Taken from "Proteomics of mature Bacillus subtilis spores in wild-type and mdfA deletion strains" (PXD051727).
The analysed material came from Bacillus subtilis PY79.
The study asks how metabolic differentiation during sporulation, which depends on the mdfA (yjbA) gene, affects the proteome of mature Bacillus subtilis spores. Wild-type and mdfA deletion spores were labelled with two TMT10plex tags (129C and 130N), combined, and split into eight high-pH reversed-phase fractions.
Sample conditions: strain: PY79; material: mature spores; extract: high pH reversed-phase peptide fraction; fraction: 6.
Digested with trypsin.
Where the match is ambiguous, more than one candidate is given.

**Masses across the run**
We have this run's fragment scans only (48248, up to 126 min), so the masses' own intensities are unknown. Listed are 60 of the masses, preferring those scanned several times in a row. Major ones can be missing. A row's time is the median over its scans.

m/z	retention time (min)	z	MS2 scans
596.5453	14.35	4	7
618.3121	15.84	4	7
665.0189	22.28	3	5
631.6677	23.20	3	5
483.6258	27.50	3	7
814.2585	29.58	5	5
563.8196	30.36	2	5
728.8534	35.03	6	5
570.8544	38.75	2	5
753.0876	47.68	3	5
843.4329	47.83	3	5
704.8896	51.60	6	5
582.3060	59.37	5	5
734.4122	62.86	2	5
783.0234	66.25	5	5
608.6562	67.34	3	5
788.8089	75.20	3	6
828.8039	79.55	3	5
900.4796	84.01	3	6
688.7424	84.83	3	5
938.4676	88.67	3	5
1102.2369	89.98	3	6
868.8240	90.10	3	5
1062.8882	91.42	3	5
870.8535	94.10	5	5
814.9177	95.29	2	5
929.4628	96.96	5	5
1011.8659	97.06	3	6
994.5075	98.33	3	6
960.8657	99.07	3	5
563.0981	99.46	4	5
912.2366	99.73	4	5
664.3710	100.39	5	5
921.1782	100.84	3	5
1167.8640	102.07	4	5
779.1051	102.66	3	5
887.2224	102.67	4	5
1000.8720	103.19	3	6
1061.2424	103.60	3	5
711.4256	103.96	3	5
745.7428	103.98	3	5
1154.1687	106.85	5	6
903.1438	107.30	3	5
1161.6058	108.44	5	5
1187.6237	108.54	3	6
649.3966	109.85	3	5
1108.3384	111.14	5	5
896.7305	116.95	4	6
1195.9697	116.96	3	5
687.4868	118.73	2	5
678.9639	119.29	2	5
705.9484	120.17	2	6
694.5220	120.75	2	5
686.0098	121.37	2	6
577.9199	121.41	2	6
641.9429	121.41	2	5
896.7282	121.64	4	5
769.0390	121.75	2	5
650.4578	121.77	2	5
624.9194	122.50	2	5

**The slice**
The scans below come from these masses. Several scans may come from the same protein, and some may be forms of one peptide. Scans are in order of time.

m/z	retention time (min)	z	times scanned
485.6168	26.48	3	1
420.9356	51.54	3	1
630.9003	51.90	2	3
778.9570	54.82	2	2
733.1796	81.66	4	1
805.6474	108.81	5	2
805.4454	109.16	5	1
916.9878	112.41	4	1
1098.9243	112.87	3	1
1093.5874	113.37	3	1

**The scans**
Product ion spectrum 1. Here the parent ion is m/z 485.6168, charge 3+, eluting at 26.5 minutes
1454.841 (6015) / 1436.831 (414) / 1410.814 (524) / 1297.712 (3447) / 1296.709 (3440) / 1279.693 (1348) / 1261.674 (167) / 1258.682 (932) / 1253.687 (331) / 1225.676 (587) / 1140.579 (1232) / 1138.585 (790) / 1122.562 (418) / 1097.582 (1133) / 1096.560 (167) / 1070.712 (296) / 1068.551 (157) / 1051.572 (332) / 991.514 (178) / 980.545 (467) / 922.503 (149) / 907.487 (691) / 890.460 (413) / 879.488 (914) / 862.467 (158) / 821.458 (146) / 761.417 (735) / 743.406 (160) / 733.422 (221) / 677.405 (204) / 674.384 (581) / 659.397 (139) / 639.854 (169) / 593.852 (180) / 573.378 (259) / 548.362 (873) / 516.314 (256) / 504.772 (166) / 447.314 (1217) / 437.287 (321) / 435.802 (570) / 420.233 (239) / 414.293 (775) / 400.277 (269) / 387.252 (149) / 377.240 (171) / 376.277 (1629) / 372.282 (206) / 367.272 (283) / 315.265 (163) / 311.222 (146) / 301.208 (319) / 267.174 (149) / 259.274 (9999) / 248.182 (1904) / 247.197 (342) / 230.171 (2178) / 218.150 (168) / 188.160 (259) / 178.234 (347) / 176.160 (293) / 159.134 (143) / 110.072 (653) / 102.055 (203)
Candidate: (tmt)-FRTGSETAK(tmt)
Posterior probability: 90%
Other possibilities: nothing close
Peak assignments: imm. E at 102.06, cleaved tag at 230.17, b2²⁺ at 267.17, y1 at 376.28, b1 at 377.24, y2 at 447.31, b7²⁺ at 504.77, b2-NH3 at 516.31, y3 at 548.36, y4-H2O at 659.40, b4-NH3 at 674.38, y4 at 677.41, b5-NH3 at 761.42, y6 at 821.46, a6 at 879.49, b6-NH3 at 890.46, b6 at 907.49, y7 at 922.50, b7-NH3 at 991.51, p at 1454.84

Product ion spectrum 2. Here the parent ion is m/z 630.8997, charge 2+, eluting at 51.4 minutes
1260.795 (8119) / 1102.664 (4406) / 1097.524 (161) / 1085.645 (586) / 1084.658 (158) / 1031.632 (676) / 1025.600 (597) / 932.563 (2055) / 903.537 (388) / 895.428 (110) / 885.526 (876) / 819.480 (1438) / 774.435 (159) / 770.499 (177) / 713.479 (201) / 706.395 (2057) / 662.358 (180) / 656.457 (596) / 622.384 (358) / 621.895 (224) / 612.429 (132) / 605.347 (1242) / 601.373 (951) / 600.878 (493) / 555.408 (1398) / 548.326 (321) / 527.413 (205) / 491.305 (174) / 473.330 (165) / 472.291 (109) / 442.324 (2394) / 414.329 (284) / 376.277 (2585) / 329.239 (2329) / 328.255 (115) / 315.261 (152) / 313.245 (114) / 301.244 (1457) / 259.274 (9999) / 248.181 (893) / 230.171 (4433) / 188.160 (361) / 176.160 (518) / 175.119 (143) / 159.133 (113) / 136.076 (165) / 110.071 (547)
Candidate: (tmt)-VLLTGGDK(tmt)
Posterior probability: 99%
Other possibilities: nothing close
Peak assignments: cleaved tag at 230.17, a1 at 301.24, b1 at 329.24, y1 at 376.28, a2 at 414.33, b2 at 442.32, y2 at 491.31, a3 at 527.41, y3 at 548.33, b3 at 555.41, y4 at 605.35, p-H2O²⁺ at 621.90, p-NH3²⁺ at 622.38, b4 at 656.46, y5 at 706.40, b5 at 713.48, b6 at 770.50, y6 at 819.48, b7 at 885.53, y7 at 932.56, p at 1260.80

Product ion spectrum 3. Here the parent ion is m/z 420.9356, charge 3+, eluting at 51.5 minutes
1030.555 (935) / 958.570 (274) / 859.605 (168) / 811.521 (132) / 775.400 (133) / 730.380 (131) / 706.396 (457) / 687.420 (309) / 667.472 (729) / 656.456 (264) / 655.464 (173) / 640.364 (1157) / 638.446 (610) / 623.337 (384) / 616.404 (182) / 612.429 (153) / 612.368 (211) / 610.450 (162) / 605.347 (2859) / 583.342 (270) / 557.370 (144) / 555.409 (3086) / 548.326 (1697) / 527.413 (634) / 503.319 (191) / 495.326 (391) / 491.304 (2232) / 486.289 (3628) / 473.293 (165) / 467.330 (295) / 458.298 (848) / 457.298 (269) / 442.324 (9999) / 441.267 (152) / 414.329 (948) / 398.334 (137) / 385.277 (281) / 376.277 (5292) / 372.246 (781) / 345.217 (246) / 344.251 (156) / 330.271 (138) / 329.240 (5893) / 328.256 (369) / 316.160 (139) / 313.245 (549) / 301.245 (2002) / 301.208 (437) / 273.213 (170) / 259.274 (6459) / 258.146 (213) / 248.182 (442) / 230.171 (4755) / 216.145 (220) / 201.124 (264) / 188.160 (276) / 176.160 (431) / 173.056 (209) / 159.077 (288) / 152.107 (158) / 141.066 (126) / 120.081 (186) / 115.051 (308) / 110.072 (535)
The same neutral mass as scan 2, at another charge and at about the same time. Recurring here: scan 2's b2, b3, b4, y1, y2, y3, y4 and y5.
Candidate: (tmt)-VLLTGGDK(tmt)
Posterior probability: 99%
Other possibilities: nothing close
Peak assignments: internal GG at 115.05, internal TG-H2O at 141.07, internal TG at 159.08, internal GD at 173.06, cleaved tag at 230.17, a1 at 301.25, b1 at 329.24, y1 at 376.28, a2 at 414.33, b2 at 442.32, y2-H2O at 473.29, y2 at 491.30, a3 at 527.41, y3 at 548.33, b3 at 555.41, y4 at 605.35, b4-H2O at 638.45, b4 at 656.46, y5 at 706.40

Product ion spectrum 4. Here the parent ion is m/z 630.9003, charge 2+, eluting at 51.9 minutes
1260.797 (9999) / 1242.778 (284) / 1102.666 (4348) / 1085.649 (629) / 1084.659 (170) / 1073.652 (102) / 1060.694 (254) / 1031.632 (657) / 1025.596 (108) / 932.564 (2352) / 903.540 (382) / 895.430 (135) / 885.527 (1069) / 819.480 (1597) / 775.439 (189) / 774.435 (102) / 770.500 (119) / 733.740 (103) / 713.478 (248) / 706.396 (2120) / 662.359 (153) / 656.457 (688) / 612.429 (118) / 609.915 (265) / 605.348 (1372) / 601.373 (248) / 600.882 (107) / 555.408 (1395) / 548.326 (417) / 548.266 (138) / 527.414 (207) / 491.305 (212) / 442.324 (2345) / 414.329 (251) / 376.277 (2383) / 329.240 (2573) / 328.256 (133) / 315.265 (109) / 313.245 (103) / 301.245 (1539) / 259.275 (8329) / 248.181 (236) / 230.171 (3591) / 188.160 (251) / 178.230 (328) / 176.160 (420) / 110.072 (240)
Same neutral mass as scan 3, in a different charge state and at about the same time. Recurring here: scan 3's b2, b3, b4, y1, y2, y3, y4 and y5.
Candidate: (tmt)-VLLTGGDK(tmt)
Posterior probability: 99%
Other possibilities: nothing close
Peak assignments: cleaved tag at 230.17, a1 at 301.25, b1 at 329.24, y1 at 376.28, a2 at 414.33, b2 at 442.32, y2 at 491.31, a3 at 527.41, y3 at 548.33, b3 at 555.41, y4 at 605.35, b4 at 656.46, y5 at 706.40, b5 at 713.48, b6 at 770.50, y6 at 819.48, b7 at 885.53, y7 at 932.56, p at 1260.80

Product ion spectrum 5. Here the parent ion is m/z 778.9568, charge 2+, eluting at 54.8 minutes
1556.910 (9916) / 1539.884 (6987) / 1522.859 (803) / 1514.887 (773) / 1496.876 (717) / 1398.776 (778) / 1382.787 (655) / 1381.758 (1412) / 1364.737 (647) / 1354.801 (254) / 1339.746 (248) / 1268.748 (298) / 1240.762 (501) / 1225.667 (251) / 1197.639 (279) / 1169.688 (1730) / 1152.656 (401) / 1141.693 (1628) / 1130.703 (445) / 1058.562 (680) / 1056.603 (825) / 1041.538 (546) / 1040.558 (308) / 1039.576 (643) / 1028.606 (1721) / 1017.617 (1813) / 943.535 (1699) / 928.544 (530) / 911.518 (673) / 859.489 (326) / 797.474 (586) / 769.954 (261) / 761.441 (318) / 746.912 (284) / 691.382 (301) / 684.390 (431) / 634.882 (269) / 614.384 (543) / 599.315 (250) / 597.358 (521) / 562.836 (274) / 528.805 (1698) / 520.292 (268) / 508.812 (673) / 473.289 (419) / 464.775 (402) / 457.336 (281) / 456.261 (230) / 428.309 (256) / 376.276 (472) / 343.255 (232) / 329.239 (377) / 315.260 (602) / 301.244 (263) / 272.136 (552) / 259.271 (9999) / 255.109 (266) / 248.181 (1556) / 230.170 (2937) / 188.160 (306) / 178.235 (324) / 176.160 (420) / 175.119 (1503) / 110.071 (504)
Candidate: (tmt)-LRDSLNQLVNR
Posterior probability: 99%
Other possibilities: nothing close
Peak assignments: y1 at 175.12, cleaved tag at 230.17, y2-NH3 at 272.14, a1 at 315.26, b1 at 343.26, b6-NH3²⁺ at 456.26, b6²⁺ at 464.78, b7-NH3²⁺ at 520.29, b7²⁺ at 528.81, b3-NH3 at 597.36, b3 at 614.38, b9²⁺ at 634.88, b4-NH3 at 684.39, p-H2O²⁺ at 769.95, b5-NH3 at 797.47, b6-NH3 at 911.52, b6 at 928.54, y8 at 943.54, a7 at 1028.61, b7-NH3 at 1039.58, y9-H2O at 1040.56, y9-NH3 at 1041.54, b7 at 1056.60, y9 at 1058.56, a8 at 1141.69, b8-NH3 at 1152.66, b8 at 1169.69, y10-NH3 at 1197.64, a9 at 1240.76, b9 at 1268.75, a10 at 1354.80, b10 at 1382.79, p at 1556.91

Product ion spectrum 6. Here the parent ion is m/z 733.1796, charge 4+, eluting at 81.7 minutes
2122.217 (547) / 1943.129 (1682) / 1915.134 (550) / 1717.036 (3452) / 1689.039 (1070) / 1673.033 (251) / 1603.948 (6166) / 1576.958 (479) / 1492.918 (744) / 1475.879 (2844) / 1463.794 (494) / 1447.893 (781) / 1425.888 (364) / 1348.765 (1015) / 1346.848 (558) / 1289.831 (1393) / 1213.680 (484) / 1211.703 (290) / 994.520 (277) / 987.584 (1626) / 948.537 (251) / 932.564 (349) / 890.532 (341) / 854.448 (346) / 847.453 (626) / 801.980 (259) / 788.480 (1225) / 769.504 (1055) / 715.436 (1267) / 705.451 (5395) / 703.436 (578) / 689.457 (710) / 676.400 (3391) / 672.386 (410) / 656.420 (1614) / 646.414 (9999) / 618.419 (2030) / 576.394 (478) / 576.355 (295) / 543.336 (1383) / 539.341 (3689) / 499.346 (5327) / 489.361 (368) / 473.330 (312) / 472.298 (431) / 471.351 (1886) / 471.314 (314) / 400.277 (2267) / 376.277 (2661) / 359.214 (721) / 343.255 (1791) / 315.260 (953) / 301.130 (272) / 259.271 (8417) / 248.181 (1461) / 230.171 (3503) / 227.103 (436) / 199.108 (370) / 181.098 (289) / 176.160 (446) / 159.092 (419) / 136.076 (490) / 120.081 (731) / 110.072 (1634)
Candidate: (tmt)-ELALLYK(tmt)GEQLPEPTLHYK(tmt)
Posterior probability: 99%
Other possibilities: nothing close
Peak assignments: imm. H at 110.07, imm. Y at 136.08, cleaved tag at 230.17, b1 at 359.21, y1 at 376.28, b2 at 472.30, y2 at 539.34, b3 at 543.34, b4 at 656.42, internal K(tmt)GEQ at 672.39, y3 at 676.40, b5 at 769.50, y5 at 890.53, b6 at 932.56, y6 at 987.58, y8 at 1213.68, b7 at 1289.83, b8 at 1346.85, a9 at 1447.89, b9 at 1475.88, b10 at 1603.95, a11 at 1689.04, b11 at 1717.04, a13 at 1915.13, b13 at 1943.13

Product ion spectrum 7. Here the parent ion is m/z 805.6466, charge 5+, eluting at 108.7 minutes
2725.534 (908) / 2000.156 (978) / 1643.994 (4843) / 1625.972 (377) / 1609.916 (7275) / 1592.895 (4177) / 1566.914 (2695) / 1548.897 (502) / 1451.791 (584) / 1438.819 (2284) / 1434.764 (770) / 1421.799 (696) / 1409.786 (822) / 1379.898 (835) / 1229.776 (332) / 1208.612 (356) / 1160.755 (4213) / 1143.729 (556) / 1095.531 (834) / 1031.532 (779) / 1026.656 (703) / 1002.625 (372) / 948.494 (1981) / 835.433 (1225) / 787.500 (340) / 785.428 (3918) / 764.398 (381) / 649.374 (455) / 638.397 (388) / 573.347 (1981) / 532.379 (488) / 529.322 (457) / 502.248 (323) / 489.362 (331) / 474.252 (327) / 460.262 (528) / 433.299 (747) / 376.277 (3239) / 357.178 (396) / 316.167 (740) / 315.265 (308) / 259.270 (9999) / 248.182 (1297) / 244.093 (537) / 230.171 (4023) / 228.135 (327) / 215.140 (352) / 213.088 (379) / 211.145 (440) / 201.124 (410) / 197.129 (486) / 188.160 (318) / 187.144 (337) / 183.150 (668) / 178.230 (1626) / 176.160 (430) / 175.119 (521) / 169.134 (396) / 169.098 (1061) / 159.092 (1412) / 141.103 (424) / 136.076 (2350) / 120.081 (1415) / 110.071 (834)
Candidate: (tmt)-ETLPDYM(ox)IPAFWVTLNELPVTAN(deam)GK(tmt)VDRK(tmt) with an M+2 precursor
Posterior probability: 90%
Other possibilities: nothing close
Peak assignments: imm. F at 120.08, imm. Y at 136.08, imm. W at 159.09, cleaved tag at 230.17, internal AN(deam)G at 244.09, internal PAF at 316.17, internal LNE at 357.18, y1 at 376.28, b2 at 460.26, internal PAFW at 502.25, y2 at 532.38, b3 at 573.35, y7²⁺ at 638.40, b5 at 785.43, b6 at 948.49, b7-CH4SO at 1031.53, b7 at 1095.53, y6-NH3 at 1143.73, y6 at 1160.76, b8 at 1208.61, y11-H2O at 1625.97, y11 at 1643.99, y14 at 2000.16

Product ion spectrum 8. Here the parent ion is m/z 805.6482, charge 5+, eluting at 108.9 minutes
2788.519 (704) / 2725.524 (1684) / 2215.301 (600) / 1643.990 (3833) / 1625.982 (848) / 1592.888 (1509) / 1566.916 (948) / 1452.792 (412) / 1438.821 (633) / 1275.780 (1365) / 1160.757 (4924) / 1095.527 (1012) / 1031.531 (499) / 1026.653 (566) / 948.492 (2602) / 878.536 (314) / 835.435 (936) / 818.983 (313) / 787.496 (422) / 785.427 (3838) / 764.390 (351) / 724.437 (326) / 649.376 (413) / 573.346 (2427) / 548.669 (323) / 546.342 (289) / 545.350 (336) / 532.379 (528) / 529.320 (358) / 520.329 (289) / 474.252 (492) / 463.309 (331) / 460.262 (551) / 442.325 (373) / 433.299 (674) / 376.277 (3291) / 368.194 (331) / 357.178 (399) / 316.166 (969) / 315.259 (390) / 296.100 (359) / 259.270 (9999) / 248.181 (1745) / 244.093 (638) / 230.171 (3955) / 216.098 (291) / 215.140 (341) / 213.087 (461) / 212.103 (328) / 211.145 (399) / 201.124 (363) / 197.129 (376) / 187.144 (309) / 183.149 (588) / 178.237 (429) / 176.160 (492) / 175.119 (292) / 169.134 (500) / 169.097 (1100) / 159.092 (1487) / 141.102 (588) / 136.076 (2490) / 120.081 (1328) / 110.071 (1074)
Candidate: (tmt)-ETLPDYM(ox)IPAFWVTLNELPVTAN(deam)GK(tmt)VDRK(tmt) with an M+2 precursor
Posterior probability: 90%
Other possibilities: nothing close
Peak assignments: imm. F at 120.08, imm. Y at 136.08, internal PA-CO at 141.10, imm. W at 159.09, internal PA at 169.10, internal PV-CO at 169.13, internal LP-CO at 183.15, internal TL-CO at 187.14, internal PV at 197.13, internal VT at 201.12, internal LP at 211.15, internal PD at 213.09, internal TL at 215.14, internal NE-CO at 216.10, cleaved tag at 230.17, internal NE at 244.09, internal PAF at 316.17, internal LNE at 357.18, y1 at 376.28, b2 at 460.26, y2 at 532.38, a3 at 545.35, y11³⁺ at 548.67, b3 at 573.35, y9²⁺ at 724.44, b5 at 785.43, b6 at 948.49, b7-CH4SO at 1031.53, b7 at 1095.53, y6 at 1160.76, y7 at 1275.78, y11-H2O at 1625.98, y11 at 1643.99

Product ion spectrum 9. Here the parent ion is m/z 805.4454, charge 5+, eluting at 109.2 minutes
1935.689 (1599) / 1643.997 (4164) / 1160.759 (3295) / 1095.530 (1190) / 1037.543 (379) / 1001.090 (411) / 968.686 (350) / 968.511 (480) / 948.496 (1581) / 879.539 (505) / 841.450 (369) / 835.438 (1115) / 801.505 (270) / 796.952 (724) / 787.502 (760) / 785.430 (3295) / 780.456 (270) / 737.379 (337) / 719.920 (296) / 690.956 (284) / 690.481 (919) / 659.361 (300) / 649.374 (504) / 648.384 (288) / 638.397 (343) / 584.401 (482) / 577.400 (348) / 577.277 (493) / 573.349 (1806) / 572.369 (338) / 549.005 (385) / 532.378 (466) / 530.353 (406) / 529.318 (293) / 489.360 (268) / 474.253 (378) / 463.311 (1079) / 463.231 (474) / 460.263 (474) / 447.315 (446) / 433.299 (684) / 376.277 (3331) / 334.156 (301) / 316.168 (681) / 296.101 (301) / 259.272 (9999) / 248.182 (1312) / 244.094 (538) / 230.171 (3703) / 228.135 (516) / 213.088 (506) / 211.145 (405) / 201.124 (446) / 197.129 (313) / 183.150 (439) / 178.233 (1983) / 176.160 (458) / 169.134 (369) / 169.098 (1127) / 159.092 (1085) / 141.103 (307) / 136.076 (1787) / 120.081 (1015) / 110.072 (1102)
Candidate: (tmt)-ETLPDYM(ox)IPAFWVTLNELPVTAN(deam)GK(tmt)VDRK(tmt) with an M+1 precursor
Posterior probability: 70%
Other possibilities: (tmt)-ETLPDYM(ox)IPAFWVTLN(deam)ELPVTAN(deam)GK(tmt)VDRK(tmt) (confidence 15%)
The extra dalton could be deamidation or an isotope peak.
Peak assignments for the leading candidate: imm. F at 120.08, imm. Y at 136.08, imm. W at 159.09, cleaved tag at 230.17, internal AN(deam)G at 244.09, internal PAF at 316.17, y1 at 376.28, b2 at 460.26, y2 at 532.38, y6-NH3²⁺ at 572.37, b3 at 573.35, y7²⁺ at 638.40, b5 at 785.43, b6 at 948.50, b7 at 1095.53, y6 at 1160.76, y11 at 1644.00

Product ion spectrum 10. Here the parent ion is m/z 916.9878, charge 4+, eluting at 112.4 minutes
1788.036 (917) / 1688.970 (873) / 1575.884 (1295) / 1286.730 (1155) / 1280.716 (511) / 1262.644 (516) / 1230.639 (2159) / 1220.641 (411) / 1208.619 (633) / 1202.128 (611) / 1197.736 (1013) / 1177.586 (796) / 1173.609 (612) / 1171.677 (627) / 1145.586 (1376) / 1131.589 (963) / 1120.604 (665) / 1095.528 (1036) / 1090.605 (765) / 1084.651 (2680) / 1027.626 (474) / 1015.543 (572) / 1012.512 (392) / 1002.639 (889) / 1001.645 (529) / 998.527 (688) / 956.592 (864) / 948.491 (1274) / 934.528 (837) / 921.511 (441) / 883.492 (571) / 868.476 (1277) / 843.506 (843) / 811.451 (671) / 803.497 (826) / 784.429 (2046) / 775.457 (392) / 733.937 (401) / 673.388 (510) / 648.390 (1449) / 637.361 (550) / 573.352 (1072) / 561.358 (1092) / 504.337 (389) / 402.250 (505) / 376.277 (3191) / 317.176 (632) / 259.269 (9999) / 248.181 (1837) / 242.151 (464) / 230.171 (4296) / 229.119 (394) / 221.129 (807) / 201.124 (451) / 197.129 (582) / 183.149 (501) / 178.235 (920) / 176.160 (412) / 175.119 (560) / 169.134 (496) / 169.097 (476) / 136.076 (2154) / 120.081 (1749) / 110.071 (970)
Candidate: (tmt)-ETLPDYM(ox)IPAFWVTLNELPVTAN(deam)GK(tmt)VDR
Posterior probability: 80%
Other possibilities: nothing close
Peak assignments: imm. F at 120.08, imm. Y at 136.08, y1 at 175.12, cleaved tag at 230.17, y5²⁺ at 402.25, b3 at 573.35, y5 at 803.50, b6 at 948.49, y8 at 1090.61, b7 at 1095.53, y9-H2O at 1171.68, b8 at 1208.62, y20-NH3²⁺ at 1220.64, y10 at 1286.73

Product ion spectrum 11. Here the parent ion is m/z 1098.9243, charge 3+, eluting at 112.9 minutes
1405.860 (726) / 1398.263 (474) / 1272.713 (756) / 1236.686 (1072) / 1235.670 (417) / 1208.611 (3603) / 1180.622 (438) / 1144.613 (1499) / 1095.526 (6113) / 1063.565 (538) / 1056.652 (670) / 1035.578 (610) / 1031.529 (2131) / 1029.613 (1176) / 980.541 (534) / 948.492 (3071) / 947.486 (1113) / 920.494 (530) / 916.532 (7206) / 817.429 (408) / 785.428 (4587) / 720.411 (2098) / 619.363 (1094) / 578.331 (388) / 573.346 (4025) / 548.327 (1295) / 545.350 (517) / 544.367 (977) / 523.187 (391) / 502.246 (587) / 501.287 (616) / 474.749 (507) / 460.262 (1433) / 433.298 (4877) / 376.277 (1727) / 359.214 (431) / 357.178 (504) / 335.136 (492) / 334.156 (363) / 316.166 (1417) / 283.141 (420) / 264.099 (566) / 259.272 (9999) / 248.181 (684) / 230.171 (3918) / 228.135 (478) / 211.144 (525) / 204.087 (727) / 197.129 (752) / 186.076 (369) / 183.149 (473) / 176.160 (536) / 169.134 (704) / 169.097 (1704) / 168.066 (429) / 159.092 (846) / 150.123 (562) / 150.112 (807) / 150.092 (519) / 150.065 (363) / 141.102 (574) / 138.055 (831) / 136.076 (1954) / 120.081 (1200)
Candidate: (tmt)-ETLPDYM(ox)IPAFWVTLNELPVTAN(deam)GK(tmt)
Posterior probability: 99%
Other possibilities: nothing close
Peak assignments: imm. F at 120.08, imm. Y at 136.08, internal PA-CO at 141.10, imm. W at 159.09, internal PA at 169.10, internal PV-CO at 169.13, internal LP-CO at 183.15, internal PV at 197.13, internal LP at 211.14, internal LN at 228.14, cleaved tag at 230.17, internal PAF at 316.17, internal FW at 334.16, internal LNE at 357.18, b1 at 359.21, y1 at 376.28, y2 at 433.30, b2 at 460.26, internal PAFW at 502.25, internal PDYM(ox) at 523.19, a3 at 545.35, y3 at 548.33, b3 at 573.35, y4 at 619.36, y5 at 720.41, b5 at 785.43, y7 at 916.53, a6 at 920.49, b6 at 948.49, y8 at 1029.61, b7-CH4SO at 1031.53, b7 at 1095.53, b8-CH4SO at 1144.61, a8 at 1180.62, b8 at 1208.61, y10 at 1272.71

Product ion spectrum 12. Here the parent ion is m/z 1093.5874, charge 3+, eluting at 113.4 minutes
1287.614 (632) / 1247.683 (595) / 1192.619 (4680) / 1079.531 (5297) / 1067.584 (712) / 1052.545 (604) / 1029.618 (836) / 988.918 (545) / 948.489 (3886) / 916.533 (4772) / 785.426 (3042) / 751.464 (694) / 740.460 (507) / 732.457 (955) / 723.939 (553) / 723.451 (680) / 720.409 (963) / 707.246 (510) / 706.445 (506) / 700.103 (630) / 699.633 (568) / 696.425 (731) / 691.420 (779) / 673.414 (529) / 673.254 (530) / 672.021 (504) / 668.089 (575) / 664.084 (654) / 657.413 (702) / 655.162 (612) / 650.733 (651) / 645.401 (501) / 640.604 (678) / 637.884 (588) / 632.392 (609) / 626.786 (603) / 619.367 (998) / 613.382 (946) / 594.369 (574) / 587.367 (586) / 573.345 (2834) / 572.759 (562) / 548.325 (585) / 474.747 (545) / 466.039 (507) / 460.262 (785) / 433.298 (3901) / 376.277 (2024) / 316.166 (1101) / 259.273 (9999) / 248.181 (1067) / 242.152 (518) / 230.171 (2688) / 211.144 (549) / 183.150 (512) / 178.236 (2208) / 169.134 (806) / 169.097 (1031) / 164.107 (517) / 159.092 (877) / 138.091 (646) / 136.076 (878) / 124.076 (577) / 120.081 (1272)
Compared with scan 11, the neutral mass is about 16.01 Da lighter. Recurring here: that scan's b6, y1, y2, y3, y4, y5, y7 and y8. Shifted by that mass: scan 11's b7 to 1079.53, b8 to 1192.62.
Candidate: (tmt)-ETLPDYMIPAFWVTLNELPVTAN(deam)GK(tmt)
Posterior probability: 99%
Other possibilities: nothing close
Peak assignments: imm. F at 120.08, imm. Y at 136.08, imm. W at 159.09, internal PA at 169.10, internal LP-CO at 183.15, internal LP at 211.14, cleaved tag at 230.17, internal PAF at 316.17, y1 at 376.28, y2 at 433.30, b2 at 460.26, y3 at 548.33, b3 at 573.35, y4 at 619.37, y5 at 720.41, b5 at 785.43, y7 at 916.53, b6 at 948.49, y8 at 1029.62, b7 at 1079.53, b8 at 1192.62

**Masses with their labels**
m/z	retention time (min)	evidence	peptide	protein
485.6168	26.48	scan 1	(tmt)-FRTGSETAK(tmt)	srfAB
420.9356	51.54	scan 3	(tmt)-VLLTGGDK(tmt)	srfAB (or a close relative)
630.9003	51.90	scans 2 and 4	(tmt)-VLLTGGDK(tmt)	srfAB (or a close relative)
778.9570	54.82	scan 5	(tmt)-LRDSLNQLVNR	srfAB
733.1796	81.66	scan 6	(tmt)-ELALLYK(tmt)GEQLPEPTLHYK(tmt)	srfAB
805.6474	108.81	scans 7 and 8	(tmt)-ETLPDYM(ox)IPAFWVTLNELPVTAN(deam)GK(tmt)VDRK(tmt) with an M+2 precursor	srfAB (or a close relative)
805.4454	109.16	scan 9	(tmt)-ETLPDYM(ox)IPAFWVTLNELPVTAN(deam)GK(tmt)VDRK(tmt) with an M+1 precursor (uncertain)	srfAB (or a close relative)
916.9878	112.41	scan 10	(tmt)-ETLPDYM(ox)IPAFWVTLNELPVTAN(deam)GK(tmt)VDR (uncertain)	srfAB (or a close relative), if the peptide is right
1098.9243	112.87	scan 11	(tmt)-ETLPDYM(ox)IPAFWVTLNELPVTAN(deam)GK(tmt)	srfAB (or a close relative)
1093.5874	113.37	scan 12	(tmt)-ETLPDYMIPAFWVTLNELPVTAN(deam)GK(tmt)	srfAB (or a close relative)

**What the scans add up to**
- Scans 1, 2, 3, 4, 5, 6, 7, 8, 9, 11 and 12: 6 peptides of Surfactin synthase subunit 2 (srfAB, Q04747). These scans cover residues 2136-2146, 2236-2254, 2308-2316, 2802-2809 and 2990-3018 of its 3583 residues. 3 of the peptides could also come from a close relative. Scan 10 may belong here too.